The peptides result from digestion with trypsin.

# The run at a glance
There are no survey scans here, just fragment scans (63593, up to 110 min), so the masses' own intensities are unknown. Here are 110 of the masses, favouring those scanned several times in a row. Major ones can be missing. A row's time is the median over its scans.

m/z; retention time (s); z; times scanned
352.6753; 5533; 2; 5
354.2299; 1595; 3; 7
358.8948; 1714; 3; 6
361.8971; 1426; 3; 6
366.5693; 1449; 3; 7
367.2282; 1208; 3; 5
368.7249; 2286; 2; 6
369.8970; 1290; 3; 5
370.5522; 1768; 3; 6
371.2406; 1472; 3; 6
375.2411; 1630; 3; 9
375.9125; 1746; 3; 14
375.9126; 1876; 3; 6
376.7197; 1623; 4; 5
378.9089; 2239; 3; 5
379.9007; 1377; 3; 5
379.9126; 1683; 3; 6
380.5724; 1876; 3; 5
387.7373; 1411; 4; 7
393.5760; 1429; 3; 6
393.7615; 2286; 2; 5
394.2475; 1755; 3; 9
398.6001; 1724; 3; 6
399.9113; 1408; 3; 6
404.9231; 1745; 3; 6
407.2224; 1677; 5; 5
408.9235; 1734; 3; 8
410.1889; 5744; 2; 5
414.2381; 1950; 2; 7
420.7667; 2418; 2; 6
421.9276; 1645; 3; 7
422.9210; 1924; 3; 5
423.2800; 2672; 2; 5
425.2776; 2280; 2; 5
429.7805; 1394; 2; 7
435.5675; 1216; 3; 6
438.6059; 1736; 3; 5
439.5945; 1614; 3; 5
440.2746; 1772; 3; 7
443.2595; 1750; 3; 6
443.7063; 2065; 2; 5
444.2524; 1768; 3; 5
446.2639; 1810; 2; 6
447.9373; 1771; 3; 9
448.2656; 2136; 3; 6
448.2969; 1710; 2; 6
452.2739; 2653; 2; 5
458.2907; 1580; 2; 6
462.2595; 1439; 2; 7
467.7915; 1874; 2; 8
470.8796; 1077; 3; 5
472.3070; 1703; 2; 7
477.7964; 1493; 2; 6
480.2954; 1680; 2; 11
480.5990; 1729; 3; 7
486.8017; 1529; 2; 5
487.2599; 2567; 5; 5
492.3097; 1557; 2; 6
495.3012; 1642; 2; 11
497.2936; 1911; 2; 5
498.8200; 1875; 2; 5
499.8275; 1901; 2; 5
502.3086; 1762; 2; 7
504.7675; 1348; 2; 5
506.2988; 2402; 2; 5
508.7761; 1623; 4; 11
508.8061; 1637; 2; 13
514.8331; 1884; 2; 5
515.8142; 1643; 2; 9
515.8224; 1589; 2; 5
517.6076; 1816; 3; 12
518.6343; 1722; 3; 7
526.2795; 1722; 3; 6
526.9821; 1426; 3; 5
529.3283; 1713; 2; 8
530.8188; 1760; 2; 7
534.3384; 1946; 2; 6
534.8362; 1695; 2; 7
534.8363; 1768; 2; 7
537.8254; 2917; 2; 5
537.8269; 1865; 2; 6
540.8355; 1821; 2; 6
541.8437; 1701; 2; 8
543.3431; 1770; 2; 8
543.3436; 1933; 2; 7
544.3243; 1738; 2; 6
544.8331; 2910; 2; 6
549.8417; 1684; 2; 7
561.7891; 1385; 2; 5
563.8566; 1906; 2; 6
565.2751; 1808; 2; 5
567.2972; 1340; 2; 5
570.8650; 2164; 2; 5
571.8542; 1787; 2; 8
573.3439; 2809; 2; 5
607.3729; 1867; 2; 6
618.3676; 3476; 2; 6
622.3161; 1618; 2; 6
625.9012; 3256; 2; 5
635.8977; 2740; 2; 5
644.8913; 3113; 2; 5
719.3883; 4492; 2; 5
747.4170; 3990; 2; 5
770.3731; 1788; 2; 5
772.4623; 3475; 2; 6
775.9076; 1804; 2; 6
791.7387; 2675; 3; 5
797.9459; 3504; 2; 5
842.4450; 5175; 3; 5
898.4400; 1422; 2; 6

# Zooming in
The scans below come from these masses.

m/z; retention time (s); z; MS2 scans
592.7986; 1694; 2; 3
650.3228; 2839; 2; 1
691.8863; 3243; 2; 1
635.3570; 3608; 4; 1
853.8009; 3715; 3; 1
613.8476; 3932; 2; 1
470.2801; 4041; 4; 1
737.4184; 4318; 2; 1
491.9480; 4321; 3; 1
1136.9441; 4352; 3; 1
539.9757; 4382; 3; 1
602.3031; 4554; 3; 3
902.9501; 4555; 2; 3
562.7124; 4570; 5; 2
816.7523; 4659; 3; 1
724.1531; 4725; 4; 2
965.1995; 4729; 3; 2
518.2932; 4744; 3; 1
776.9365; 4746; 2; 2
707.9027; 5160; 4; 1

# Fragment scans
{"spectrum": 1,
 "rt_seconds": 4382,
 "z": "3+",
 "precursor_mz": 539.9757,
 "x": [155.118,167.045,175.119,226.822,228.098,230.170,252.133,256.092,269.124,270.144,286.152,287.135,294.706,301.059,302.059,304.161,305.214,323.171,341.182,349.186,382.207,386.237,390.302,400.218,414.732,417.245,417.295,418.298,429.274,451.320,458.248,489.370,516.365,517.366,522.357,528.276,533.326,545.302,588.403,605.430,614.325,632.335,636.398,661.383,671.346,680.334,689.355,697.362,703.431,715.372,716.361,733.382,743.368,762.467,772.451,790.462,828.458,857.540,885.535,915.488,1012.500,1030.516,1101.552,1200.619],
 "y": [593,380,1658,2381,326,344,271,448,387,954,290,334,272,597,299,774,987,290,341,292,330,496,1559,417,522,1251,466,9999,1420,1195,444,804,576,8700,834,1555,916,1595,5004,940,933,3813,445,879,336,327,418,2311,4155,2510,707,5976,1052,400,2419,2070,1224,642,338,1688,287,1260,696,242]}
Peptide call: [+304.2071]-LVADSIT[-18.0106]SQLER 60%
Ions assigned: 175.12 (y1), 304.16 (y2), 417.25 (y3), 545.30 (y4), 632.34 (y5), 715.37 (y6), 828.46 (y7), 414.73 (y7(2+)), 915.49 (y8), 458.25 (y8(2+)), 1030.52 (y9), 1101.55 (y10), 1200.62 (y11), 418.30 (b1), 517.37 (b2), 588.40 (b3), 703.43 (b4), 790.46 (b5), 286.15 (y2-H2O), 287.14 (y2-NH3), 400.22 (y3-NH3), 528.28 (y4-NH3), 614.33 (y5-H2O), 697.36 (y6-H2O), 349.19 (y6-H2O(2+)), 1012.50 (y9-H2O), 772.45 (b5-H2O), 885.54 (b6-H2O), 390.30 (a1), 489.37 (a2), 762.47 (a5), 305.21 (whole tag)

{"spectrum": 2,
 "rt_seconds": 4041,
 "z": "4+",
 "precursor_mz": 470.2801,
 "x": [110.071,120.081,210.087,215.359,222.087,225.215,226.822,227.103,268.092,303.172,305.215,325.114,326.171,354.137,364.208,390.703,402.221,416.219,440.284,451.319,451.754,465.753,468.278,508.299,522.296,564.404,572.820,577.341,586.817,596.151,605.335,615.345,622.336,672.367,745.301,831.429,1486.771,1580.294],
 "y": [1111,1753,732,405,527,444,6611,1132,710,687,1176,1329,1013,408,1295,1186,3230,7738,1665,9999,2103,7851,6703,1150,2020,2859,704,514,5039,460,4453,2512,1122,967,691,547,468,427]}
Peptide call: [+304.2071]-YHPEVIEAALK[+304.2071] 99%
Ions assigned: 451.32 (y1), 564.40 (y2), 468.28 (b1), 605.34 (b2), 303.17 (b2(2+)), 831.43 (b4), 416.22 (b4(2+)), 465.75 (b5(2+)), 522.30 (b6(2+)), 586.82 (b7(2+)), 622.34 (b8(2+)), 440.28 (a1), 577.34 (a2), 227.10 (PE internal), 326.17 (PEV internal), 110.07 (imm H), 305.22 (whole tag)

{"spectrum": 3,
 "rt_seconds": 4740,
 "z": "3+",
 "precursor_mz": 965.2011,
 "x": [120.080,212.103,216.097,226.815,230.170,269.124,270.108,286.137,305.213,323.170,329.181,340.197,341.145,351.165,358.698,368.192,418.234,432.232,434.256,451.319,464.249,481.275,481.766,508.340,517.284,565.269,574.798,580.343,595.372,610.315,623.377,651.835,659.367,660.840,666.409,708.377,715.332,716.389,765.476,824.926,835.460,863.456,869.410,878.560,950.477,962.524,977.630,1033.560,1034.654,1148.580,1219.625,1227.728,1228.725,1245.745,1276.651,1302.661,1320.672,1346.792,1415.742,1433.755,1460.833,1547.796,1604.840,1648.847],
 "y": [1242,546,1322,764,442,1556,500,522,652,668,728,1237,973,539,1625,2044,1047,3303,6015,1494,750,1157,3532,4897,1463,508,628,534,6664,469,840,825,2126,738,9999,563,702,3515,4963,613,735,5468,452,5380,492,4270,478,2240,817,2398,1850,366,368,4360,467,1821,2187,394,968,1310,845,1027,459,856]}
Peptide call: [+304.2071]-EPQGFVADATINTPNGVLVASGK[+304.2071] 99%
Ions assigned: 451.32 (y1), 508.34 (y2), 595.37 (y3), 666.41 (y4), 765.48 (y5), 878.56 (y6), 977.63 (y7), 1034.65 (y8), 1245.75 (y10), 623.38 (y10(2+)), 1346.79 (y11), 1460.83 (y12), 434.26 (b1), 659.37 (b3), 716.39 (b4), 863.46 (b5), 962.52 (b6), 1033.56 (b7), 1148.58 (b8), 1219.63 (b9), 1320.67 (b10), 1433.76 (b11), 1547.80 (b12), 1648.85 (b13), 1227.73 (y10-H2O), 1228.73 (y10-NH3), 1302.66 (b10-H2O), 1415.74 (b11-H2O), 835.46 (a5), 212.10 (PN internal), 216.10 (NT internal), 269.12 (PNG internal), 286.14 (VAD internal), 329.18 (TIN internal), 368.19 (PNGV internal), 481.28 (PNGVL internal), 580.34 (PNGVLV internal), 120.08 (imm F), 305.21 (whole tag)

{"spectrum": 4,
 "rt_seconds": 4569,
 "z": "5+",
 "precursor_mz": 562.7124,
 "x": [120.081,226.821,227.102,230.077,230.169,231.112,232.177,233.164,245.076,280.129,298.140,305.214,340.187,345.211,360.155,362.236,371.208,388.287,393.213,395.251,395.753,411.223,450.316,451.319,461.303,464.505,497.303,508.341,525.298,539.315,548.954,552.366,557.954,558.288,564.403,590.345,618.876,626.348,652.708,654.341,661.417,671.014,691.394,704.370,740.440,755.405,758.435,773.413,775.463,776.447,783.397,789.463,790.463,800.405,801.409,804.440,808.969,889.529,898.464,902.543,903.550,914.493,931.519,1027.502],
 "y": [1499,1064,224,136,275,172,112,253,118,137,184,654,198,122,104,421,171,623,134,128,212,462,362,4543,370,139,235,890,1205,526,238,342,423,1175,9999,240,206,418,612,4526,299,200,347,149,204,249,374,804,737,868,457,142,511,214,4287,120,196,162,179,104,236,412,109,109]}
Peptide call: unidentified

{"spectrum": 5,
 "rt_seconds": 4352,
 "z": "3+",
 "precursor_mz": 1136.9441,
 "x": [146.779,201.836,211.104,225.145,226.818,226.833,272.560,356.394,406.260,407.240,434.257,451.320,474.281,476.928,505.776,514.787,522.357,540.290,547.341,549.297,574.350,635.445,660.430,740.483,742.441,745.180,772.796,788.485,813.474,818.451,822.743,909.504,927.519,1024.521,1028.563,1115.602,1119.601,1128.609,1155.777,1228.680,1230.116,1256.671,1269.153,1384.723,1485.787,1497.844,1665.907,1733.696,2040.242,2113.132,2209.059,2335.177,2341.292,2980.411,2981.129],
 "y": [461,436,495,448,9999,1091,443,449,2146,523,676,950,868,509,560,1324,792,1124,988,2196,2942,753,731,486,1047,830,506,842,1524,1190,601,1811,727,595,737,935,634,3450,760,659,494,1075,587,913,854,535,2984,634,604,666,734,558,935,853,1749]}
Peptide call: [+304.2071]-TPAPAANTSISATQQPAIQQPNVSGTVWIR 99%
Ions assigned: 474.28 (y3), 818.45 (y7), 1128.61 (y10), 1256.67 (y11), 1384.72 (y12), 1665.91 (y15), 406.26 (b1), 574.35 (b3), 742.44 (b5), 813.47 (b6), 927.52 (b7), 1028.56 (b8), 1115.60 (b9), 1228.68 (b10), 909.50 (b7-H2O)

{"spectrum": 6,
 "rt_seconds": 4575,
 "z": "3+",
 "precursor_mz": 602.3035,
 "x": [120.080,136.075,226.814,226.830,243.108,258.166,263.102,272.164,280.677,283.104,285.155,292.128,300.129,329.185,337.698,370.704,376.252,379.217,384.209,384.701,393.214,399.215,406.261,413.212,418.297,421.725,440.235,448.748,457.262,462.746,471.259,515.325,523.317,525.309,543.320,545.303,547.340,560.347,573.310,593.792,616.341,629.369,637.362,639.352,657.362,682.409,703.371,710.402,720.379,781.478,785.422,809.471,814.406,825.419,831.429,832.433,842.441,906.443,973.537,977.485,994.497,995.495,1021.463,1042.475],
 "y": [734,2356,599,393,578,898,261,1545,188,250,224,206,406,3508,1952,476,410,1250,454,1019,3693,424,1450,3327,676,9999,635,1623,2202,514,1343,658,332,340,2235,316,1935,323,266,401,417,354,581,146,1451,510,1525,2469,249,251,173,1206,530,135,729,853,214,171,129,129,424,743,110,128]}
Peptide call: [+304.2071]-AFNFDGEFNVANR 90%
Ions assigned: 573.31 (y5), 720.38 (y6), 906.44 (y8), 1021.46 (y9), 376.25 (b1), 523.32 (b2), 637.36 (b3), 120.08 (imm F)
Likely co-fragmented peptide: [+304.2071]-IEYVYQSAEQLR [z=3] - 545.30 (y4), 547.34 (b2), 616.34 (y5), 703.37 (y6), 710.40 (b3), 809.47 (b4), 831.43 (y7), 994.50 (y8)

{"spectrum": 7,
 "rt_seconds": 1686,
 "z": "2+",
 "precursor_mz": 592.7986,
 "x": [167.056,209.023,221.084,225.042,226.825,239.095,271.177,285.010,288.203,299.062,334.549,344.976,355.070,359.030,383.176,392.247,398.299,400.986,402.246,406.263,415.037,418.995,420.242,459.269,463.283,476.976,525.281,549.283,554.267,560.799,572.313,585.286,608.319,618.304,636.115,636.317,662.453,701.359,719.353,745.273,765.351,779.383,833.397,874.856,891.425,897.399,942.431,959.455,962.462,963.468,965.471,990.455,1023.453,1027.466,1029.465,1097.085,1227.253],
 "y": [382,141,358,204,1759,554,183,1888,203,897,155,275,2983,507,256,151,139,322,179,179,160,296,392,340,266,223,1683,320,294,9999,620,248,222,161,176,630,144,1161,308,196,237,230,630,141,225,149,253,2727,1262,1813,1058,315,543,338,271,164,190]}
Peptide call: [+304.2071]-DESM[+15.9949]NIR 90%
Ions assigned: 288.20 (y2), 402.25 (y3), 765.35 (y6), 383.18 (y6(2+)), 420.24 (b1), 549.28 (b2), 636.32 (b3), 897.40 (b5), 271.18 (y2-NH3), 572.31 (y5-CH4SO), 701.36 (y6-CH4SO), 618.30 (b3-H2O), 719.35 (b4-CH4SO), 833.40 (b5-CH4SO), 392.25 (a1), 608.32 (a3), 560.80 (precursor-CH4SO(2+))

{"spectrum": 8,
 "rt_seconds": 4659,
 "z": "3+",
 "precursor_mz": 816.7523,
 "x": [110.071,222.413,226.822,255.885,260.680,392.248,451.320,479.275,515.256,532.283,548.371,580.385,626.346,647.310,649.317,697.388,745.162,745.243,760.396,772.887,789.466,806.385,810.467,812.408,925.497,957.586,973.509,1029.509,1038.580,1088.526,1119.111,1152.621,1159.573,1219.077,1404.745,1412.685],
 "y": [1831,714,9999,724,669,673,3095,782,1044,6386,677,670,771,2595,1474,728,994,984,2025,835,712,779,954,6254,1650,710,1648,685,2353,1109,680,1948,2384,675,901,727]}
Peptide call: [+304.2071]-SSFADILNHADNVIN[+0.9840]QQTR 98%
Ions assigned: 532.28 (y4), 647.31 (y5), 760.40 (y6), 973.51 (y8), 1088.53 (y9), 1159.57 (y10), 392.25 (b1), 479.28 (b2), 626.35 (b3), 697.39 (b4), 812.41 (b5), 925.50 (b6), 1038.58 (b7), 1152.62 (b8), 515.26 (y4-NH3), 110.07 (imm H)

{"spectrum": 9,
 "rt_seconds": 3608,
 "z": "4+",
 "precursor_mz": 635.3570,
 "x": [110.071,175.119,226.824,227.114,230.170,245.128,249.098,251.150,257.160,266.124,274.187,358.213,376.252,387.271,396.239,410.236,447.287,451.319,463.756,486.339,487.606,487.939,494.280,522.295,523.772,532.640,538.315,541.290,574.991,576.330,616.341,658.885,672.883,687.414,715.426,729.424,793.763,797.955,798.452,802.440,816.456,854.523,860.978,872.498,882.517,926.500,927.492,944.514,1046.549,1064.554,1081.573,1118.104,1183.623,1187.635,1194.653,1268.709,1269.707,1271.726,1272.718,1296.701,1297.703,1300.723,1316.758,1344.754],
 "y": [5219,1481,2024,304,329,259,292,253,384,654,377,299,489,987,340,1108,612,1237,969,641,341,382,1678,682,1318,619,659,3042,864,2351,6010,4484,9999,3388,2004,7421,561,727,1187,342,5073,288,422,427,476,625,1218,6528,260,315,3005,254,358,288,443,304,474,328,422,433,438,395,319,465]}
Peptide call: [+304.2071]-AAESRPAPFLIHQESNVIVR 99%
Ions assigned: 175.12 (y1), 274.19 (y2), 387.27 (y3), 486.34 (y4), 687.41 (y6), 816.46 (y7), 944.51 (y8), 1081.57 (y9), 541.29 (y9(2+)), 1194.65 (y10), 376.25 (b1), 447.29 (b2), 576.33 (b3), 410.24 (b5(2+)), 494.28 (b7(2+)), 616.34 (b9(2+)), 1344.75 (b10), 672.88 (b10(2+)), 729.42 (b11(2+)), 797.96 (b12(2+)), 574.99 (b13(3+)), 926.50 (b14(2+)), 257.16 (y2-NH3), 798.45 (y7-H2O), 927.49 (y8-NH3), 463.76 (y8-H2O(2+)), 1064.55 (y9-NH3), 802.44 (b5-NH3), 1316.76 (a10), 1269.71 (precursor(2+)), 245.13 (PF internal), 251.15 (IH internal), 266.12 (HQ internal), 358.21 (PFL internal), 110.07 (imm H)

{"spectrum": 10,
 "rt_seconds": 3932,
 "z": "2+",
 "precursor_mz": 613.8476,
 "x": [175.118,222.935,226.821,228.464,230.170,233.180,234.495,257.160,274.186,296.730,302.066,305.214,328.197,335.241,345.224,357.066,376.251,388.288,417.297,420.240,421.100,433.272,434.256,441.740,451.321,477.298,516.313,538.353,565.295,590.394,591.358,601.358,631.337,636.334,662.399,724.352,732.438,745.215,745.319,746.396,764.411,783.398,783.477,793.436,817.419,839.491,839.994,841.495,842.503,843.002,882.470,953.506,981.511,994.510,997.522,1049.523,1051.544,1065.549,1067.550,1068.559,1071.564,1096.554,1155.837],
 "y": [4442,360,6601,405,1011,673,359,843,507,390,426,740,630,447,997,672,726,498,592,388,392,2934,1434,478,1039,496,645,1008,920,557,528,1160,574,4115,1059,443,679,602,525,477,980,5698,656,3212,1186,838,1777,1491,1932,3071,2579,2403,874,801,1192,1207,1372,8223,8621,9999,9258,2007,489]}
Peptide call: [+304.2071]-EMAFVAVR 99%
Ions assigned: 175.12 (y1), 274.19 (y2), 345.22 (y3), 591.36 (y5), 662.40 (y6), 793.44 (y7), 434.26 (b1), 565.30 (b2), 636.33 (b3), 783.40 (b4), 882.47 (b5), 953.51 (b6), 257.16 (y2-NH3), 328.20 (y3-NH3), 305.21 (whole tag)

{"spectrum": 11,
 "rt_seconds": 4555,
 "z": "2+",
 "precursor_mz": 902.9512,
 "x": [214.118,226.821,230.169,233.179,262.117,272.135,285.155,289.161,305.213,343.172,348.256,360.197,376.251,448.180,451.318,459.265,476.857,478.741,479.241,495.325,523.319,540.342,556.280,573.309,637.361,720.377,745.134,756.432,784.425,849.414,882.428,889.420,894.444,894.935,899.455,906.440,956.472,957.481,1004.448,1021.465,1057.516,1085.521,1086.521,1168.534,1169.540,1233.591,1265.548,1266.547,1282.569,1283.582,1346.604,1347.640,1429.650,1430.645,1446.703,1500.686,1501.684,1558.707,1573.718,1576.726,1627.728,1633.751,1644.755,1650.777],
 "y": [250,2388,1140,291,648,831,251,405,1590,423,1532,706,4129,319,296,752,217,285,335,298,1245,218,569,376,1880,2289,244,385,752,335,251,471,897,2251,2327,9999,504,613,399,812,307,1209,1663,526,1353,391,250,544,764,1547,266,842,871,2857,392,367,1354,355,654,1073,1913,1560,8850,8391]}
Same neutral mass as scan 6, at another charge and at about the same time. The peaks in common include that scan's b1, b2, b3, y5, y6, y8 and y9.
Peptide call: [+304.2071]-AFNFDGEFNVANR 99%
Ions assigned: 289.16 (y2), 360.20 (y3), 459.27 (y4), 573.31 (y5), 720.38 (y6), 849.41 (y7), 906.44 (y8), 1021.47 (y9), 1168.53 (y10), 1282.57 (y11), 1429.65 (y12), 376.25 (b1), 523.32 (b2), 637.36 (b3), 784.43 (b4), 899.46 (b5), 956.47 (b6), 1085.52 (b7), 272.14 (y2-NH3), 343.17 (y3-NH3), 556.28 (y5-NH3), 889.42 (y8-NH3), 1004.45 (y9-NH3), 1265.55 (y11-NH3), 882.43 (b5-NH3), 348.26 (a1), 495.33 (a2), 756.43 (a4), 214.12 (NV internal), 262.12 (FN internal), 285.16 (NVA internal), 448.18 (GEFN internal), 305.21 (whole tag)

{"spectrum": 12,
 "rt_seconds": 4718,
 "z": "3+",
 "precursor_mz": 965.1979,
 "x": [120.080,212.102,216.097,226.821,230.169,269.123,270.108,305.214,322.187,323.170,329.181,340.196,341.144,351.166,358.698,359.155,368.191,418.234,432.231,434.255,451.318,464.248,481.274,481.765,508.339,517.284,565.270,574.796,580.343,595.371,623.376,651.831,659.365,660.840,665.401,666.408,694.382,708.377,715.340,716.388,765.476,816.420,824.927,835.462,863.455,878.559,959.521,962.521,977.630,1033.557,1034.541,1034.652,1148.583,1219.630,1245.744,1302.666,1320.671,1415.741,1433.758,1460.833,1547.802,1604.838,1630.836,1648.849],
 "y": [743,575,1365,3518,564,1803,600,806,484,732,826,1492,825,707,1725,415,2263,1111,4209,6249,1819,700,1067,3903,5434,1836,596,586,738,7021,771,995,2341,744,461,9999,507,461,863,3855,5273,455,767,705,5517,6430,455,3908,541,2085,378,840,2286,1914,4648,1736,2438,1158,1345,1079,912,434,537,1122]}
The same precursor as scan 3 and at about the same time. Recurring here: that scan's y4, y5, y6, y7, y8, y10, y10(2+) and y12.
Peptide call: [+304.2071]-EPQGFVADATINTPNGVLVASGK[+304.2071] 99%
Ions assigned: 451.32 (y1), 508.34 (y2), 595.37 (y3), 666.41 (y4), 765.48 (y5), 878.56 (y6), 977.63 (y7), 1034.65 (y8), 1245.74 (y10), 623.38 (y10(2+)), 1460.83 (y12), 434.26 (b1), 659.37 (b3), 716.39 (b4), 863.46 (b5), 962.52 (b6), 1033.56 (b7), 1148.58 (b8), 1219.63 (b9), 1320.67 (b10), 1433.76 (b11), 1547.80 (b12), 1648.85 (b13), 1302.67 (b10-H2O), 1415.74 (b11-H2O), 1630.84 (b13-H2O), 835.46 (a5), 959.52 (precursor-NH3(3+)), 212.10 (PN internal), 216.10 (NT internal), 269.12 (PNG internal), 329.18 (TIN internal), 359.16 (ADAT internal), 368.19 (PNGV internal), 481.27 (PNGVL internal), 580.34 (PNGVLV internal), 120.08 (imm F), 305.21 (whole tag)

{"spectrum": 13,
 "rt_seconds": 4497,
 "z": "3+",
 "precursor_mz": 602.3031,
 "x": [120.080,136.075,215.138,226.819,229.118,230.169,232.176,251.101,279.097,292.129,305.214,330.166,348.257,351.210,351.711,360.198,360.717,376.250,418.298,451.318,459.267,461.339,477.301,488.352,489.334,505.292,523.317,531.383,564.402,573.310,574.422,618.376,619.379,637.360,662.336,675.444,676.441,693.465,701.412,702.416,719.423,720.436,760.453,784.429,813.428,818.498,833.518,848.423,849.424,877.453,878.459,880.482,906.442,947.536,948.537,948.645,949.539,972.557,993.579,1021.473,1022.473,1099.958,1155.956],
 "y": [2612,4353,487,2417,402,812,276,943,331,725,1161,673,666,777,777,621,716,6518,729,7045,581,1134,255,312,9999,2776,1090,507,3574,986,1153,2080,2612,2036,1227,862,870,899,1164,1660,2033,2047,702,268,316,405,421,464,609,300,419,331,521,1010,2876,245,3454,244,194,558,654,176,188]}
The same neutral mass as scan 11, at another charge. The peaks in common include scan 11's b3, b4, y3, y4, y5, y7, y8 and y9.
Peptide call: [+304.2071]-AFNFDGEFNVANR 99%
Ions assigned: 360.20 (y3), 459.27 (y4), 573.31 (y5), 849.42 (y7), 906.44 (y8), 1021.47 (y9), 376.25 (b1), 523.32 (b2), 637.36 (b3), 784.43 (b4), 348.26 (a1), 120.08 (imm F), 305.21 (whole tag), 1022.47 (y9+i)

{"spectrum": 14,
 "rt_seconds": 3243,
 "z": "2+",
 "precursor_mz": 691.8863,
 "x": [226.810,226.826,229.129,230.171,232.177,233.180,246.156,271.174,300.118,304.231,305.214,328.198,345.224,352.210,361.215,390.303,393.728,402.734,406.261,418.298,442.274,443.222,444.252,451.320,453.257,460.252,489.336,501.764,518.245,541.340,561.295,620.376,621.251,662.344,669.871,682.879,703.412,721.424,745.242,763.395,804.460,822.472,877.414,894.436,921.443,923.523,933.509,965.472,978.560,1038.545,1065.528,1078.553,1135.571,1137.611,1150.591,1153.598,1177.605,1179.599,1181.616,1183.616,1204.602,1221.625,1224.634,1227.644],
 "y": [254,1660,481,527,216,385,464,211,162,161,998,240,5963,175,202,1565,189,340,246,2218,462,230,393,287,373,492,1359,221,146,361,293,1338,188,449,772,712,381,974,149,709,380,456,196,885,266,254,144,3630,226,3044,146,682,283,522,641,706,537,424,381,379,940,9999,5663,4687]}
Peptide call: [+304.2071]-IAMTTTDVAR 99%
Ions assigned: 246.16 (y2), 345.22 (y3), 460.25 (y4), 561.30 (y5), 662.34 (y6), 763.40 (y7), 894.44 (y8), 965.47 (y9), 418.30 (b1), 489.34 (b2), 620.38 (b3), 721.42 (b4), 822.47 (b5), 923.52 (b6), 1038.55 (b7), 1137.61 (b8), 229.13 (y2-NH3), 328.20 (y3-NH3), 443.22 (y4-NH3), 877.41 (y8-NH3), 703.41 (b4-H2O), 804.46 (b5-H2O), 390.30 (a1), 682.88 (precursor-H2O(2+)), 305.21 (whole tag)

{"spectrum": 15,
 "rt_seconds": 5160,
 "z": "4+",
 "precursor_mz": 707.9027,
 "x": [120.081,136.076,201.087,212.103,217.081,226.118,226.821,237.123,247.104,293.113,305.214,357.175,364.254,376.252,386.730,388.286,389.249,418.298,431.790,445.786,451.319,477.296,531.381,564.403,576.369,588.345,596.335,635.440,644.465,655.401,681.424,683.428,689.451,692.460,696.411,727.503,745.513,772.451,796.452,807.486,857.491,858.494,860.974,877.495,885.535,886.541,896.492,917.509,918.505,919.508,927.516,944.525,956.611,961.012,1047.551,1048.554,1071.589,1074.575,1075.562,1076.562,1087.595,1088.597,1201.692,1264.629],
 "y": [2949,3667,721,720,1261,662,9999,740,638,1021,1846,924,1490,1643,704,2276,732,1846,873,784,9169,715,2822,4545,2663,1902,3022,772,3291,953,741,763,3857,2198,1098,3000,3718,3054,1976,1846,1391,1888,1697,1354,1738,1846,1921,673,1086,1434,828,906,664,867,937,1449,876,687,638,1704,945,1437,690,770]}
Peptide call: [+304.2071]-LILTYEAEAENIRTDDIIK[+304.2071] 99%
Ions assigned: 451.32 (y1), 564.40 (y2), 696.41 (y9(2+)), 796.45 (y11(2+)), 860.97 (y12(2+)), 896.49 (y13(2+)), 961.01 (y14(2+)), 418.30 (b1), 531.38 (b2), 644.47 (b3), 745.51 (b4), 1076.56 (b16(2+)), 727.50 (b4-H2O), 357.18 (ENI internal), 136.08 (imm Y), 305.21 (whole tag)

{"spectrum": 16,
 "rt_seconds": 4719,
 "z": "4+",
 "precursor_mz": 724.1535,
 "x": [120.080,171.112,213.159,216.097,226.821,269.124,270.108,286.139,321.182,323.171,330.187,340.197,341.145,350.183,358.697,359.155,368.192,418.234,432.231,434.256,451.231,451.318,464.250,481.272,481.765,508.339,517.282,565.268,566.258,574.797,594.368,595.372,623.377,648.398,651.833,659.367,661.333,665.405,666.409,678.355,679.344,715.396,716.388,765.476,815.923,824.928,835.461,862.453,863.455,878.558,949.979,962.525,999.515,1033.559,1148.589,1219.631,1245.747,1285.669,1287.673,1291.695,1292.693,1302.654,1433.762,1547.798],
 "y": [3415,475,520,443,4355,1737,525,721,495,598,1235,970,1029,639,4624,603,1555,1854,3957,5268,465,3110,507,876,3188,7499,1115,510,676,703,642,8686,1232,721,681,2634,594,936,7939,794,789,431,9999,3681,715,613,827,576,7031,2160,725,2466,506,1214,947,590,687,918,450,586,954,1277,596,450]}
The same neutral mass as scan 3, at another charge and at about the same time. The peaks in common include scan 3's y1, y2, y3, y4, y5, y6, y10 and y10(2+).
Peptide call: [+304.2071]-EPQGFVADATINTPNGVLVASGK[+304.2071] 99%
Ions assigned: 451.32 (y1), 508.34 (y2), 595.37 (y3), 666.41 (y4), 765.48 (y5), 878.56 (y6), 1245.75 (y10), 623.38 (y10(2+)), 434.26 (b1), 659.37 (b3), 716.39 (b4), 863.46 (b5), 962.53 (b6), 1033.56 (b7), 1148.59 (b8), 1219.63 (b9), 1433.76 (b11), 1547.80 (b12), 648.40 (y4-H2O), 1302.65 (b10-H2O), 835.46 (a5), 171.11 (VA internal), 213.16 (VL internal), 216.10 (NT internal), 269.12 (PNG internal), 286.14 (VAD internal), 359.16 (ADAT internal), 368.19 (PNGV internal), 120.08 (imm F)

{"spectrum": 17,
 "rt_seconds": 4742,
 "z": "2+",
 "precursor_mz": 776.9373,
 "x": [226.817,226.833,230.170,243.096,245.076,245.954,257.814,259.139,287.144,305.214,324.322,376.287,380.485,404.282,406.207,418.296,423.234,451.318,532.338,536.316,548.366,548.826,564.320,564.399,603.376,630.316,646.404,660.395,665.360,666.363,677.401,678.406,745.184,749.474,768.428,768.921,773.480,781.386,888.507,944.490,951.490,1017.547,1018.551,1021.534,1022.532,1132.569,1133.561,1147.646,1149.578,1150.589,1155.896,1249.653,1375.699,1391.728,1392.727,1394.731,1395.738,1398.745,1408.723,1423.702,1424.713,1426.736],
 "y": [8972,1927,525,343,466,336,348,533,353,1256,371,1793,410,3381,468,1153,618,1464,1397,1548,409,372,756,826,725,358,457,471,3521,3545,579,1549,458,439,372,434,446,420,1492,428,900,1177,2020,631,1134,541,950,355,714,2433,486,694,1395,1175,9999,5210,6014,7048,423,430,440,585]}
Peptide call: [+304.2071]-VQAGLDEIFTR 99%
Ions assigned: 423.23 (y3), 536.32 (y4), 665.36 (y5), 1021.53 (y9), 1149.58 (y10), 404.28 (b1), 532.34 (b2), 603.38 (b3), 660.40 (b4), 773.48 (b5), 888.51 (b6), 1017.55 (b7), 259.14 (y2-NH3), 406.21 (y3-NH3), 1132.57 (y10-NH3), 376.29 (a1), 768.43 (precursor-NH3(2+)), 305.21 (whole tag)

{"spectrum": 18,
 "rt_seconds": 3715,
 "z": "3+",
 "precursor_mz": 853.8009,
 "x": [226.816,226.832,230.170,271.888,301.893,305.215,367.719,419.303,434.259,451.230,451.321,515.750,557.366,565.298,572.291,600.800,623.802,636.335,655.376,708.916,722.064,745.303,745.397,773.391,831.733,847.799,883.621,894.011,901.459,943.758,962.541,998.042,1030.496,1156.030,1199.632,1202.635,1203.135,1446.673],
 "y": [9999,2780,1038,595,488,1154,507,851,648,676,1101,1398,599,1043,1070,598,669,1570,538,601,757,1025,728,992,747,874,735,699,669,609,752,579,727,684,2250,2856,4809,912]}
Peptide call: [+304.2071]-EMAHQELGMDVMK[+304.2071]K[+304.2071] 99%
Ions assigned: 451.32 (y1), 883.62 (y2), 557.37 (y4(2+)), 708.92 (y7(2+)), 894.01 (y10(2+)), 962.54 (y11(2+)), 998.04 (y12(2+)), 434.26 (b1), 565.30 (b2), 636.34 (b3), 773.39 (b4), 901.46 (b5), 451.23 (b5(2+)), 1030.50 (b6), 515.75 (b6(2+)), 572.29 (b7(2+)), 600.80 (b8(2+)), 1446.67 (b10), 745.40 (a4), 847.80 (precursor-H2O(3+)), 305.22 (whole tag)

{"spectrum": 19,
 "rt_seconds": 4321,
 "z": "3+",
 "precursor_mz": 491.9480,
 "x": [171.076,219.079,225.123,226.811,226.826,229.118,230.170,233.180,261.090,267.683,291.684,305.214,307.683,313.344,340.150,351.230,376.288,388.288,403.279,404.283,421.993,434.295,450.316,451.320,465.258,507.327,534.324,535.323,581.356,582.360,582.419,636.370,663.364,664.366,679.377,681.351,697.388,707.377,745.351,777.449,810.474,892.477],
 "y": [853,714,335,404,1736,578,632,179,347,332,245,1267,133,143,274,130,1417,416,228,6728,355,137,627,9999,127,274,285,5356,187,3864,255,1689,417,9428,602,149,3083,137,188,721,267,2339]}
Peptide call: [+304.2071]-VMELDMK[+304.2071] 99%
Ions assigned: 451.32 (y1), 582.36 (y2), 291.68 (y2(2+)), 697.39 (y3), 810.47 (y4), 404.28 (b1), 535.32 (b2), 664.37 (b3), 777.45 (b4), 892.48 (b5), 434.30 (y1-NH3), 679.38 (y3-H2O), 376.29 (a1), 507.33 (a2), 636.37 (a3), 229.12 (LD internal), 261.09 (ME internal), 305.21 (whole tag)

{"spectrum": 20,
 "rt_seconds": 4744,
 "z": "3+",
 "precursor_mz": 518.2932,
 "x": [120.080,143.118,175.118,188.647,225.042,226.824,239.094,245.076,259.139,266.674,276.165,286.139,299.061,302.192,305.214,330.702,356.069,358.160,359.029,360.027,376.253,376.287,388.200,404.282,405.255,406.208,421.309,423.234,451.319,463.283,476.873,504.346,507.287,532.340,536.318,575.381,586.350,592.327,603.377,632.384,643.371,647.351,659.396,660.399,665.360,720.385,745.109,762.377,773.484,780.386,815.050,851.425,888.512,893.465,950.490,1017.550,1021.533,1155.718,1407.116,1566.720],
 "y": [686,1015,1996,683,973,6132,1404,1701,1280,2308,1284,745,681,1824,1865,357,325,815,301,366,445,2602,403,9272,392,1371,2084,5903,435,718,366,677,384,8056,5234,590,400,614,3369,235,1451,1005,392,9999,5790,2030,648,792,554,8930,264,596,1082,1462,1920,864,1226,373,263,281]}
The same neutral mass as scan 17, at another charge and at about the same time. Recurring here: that scan's b4, b5, b6, b7, y3, y4, y5 and y9.
Peptide call: [+304.2071]-VQAGLDEIFTR 99%
Ions assigned: 175.12 (y1), 276.17 (y2), 423.23 (y3), 536.32 (y4), 665.36 (y5), 780.39 (y6), 893.47 (y7), 950.49 (y8), 1021.53 (y9), 404.28 (b1), 532.34 (b2), 603.38 (b3), 660.40 (b4), 773.48 (b5), 888.51 (b6), 1017.55 (b7), 259.14 (y2-NH3), 406.21 (y3-NH3), 647.35 (y5-H2O), 762.38 (y6-H2O), 586.35 (b3-NH3), 643.37 (b4-NH3), 376.29 (a1), 504.35 (a2), 575.38 (a3), 245.08 (DE internal), 286.14 (GLD internal), 358.16 (LDE internal), 120.08 (imm F), 305.21 (whole tag)

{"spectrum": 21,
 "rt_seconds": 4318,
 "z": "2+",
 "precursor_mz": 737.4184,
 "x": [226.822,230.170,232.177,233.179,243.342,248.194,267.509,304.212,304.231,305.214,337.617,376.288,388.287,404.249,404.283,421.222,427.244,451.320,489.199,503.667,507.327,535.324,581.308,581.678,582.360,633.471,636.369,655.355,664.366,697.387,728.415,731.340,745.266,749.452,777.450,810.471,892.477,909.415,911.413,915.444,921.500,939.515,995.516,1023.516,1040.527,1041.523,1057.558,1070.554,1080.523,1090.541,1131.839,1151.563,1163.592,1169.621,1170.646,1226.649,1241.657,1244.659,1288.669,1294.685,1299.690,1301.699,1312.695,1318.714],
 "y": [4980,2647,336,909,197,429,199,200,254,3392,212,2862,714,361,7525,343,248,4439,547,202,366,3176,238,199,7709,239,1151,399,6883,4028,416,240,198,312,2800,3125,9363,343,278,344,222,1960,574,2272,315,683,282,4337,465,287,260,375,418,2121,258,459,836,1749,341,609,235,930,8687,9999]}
Same neutral mass as scan 19, in a different charge state and at about the same time. Shared peaks include scan 19's b2, b3, b4, b5, y1, y2, y3 and y4.
Peptide call: [+304.2071]-VMELDMK[+304.2071] 99%
Ions assigned: 451.32 (y1), 582.36 (y2), 697.39 (y3), 810.47 (y4), 939.52 (y5), 1070.55 (y6), 404.28 (b1), 535.32 (b2), 664.37 (b3), 777.45 (b4), 892.48 (b5), 1023.52 (b6), 921.50 (y5-H2O), 376.29 (a1), 507.33 (a2), 636.37 (a3), 749.45 (a4), 995.52 (a6), 728.42 (precursor-H2O(2+)), 489.20 (MELD internal), 305.21 (whole tag)

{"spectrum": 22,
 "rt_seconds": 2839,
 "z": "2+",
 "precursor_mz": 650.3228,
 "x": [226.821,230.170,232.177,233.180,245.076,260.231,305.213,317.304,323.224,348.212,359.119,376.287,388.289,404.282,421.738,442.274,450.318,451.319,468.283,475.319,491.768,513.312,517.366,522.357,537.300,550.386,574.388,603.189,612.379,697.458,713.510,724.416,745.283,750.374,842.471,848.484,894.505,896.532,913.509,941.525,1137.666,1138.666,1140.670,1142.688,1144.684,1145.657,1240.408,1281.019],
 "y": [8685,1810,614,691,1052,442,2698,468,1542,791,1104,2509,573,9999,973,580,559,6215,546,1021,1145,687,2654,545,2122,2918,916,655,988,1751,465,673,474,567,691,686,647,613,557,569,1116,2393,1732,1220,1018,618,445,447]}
Peptide call: DENDEFVK[+304.2071] 98%
Ions assigned: 451.32 (y1), 550.39 (y2), 697.46 (y3), 941.53 (y5), 245.08 (b2), 359.12 (b3), 603.19 (b5), 305.21 (whole tag)

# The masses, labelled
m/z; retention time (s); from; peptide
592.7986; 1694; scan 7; [+304.2071]-DESM[+15.9949]NIR
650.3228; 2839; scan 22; DENDEFVK[+304.2071]
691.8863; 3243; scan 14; [+304.2071]-IAMTTTDVAR
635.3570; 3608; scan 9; [+304.2071]-AAESRPAPFLIHQESNVIVR
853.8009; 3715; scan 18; [+304.2071]-EMAHQELGMDVMK[+304.2071]K[+304.2071]
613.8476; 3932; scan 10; [+304.2071]-EMAFVAVR
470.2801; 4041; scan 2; [+304.2071]-YHPEVIEAALK[+304.2071]
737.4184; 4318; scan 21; [+304.2071]-VMELDMK[+304.2071]
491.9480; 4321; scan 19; [+304.2071]-VMELDMK[+304.2071]
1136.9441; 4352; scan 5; [+304.2071]-TPAPAANTSISATQQPAIQQPNVSGTVWIR
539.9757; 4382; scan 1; [+304.2071]-LVADSIT[-18.0106]SQLER (uncertain)
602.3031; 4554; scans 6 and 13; [+304.2071]-AFNFDGEFNVANR
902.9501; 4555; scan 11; [+304.2071]-AFNFDGEFNVANR
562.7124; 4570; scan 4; unlabelled
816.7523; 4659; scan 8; [+304.2071]-SSFADILNHADNVIN[+0.9840]QQTR
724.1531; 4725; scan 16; [+304.2071]-EPQGFVADATINTPNGVLVASGK[+304.2071]
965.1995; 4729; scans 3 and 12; [+304.2071]-EPQGFVADATINTPNGVLVASGK[+304.2071]
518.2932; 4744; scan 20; [+304.2071]-VQAGLDEIFTR
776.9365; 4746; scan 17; [+304.2071]-VQAGLDEIFTR
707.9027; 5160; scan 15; [+304.2071]-LILTYEAEAENIRTDDIIK[+304.2071]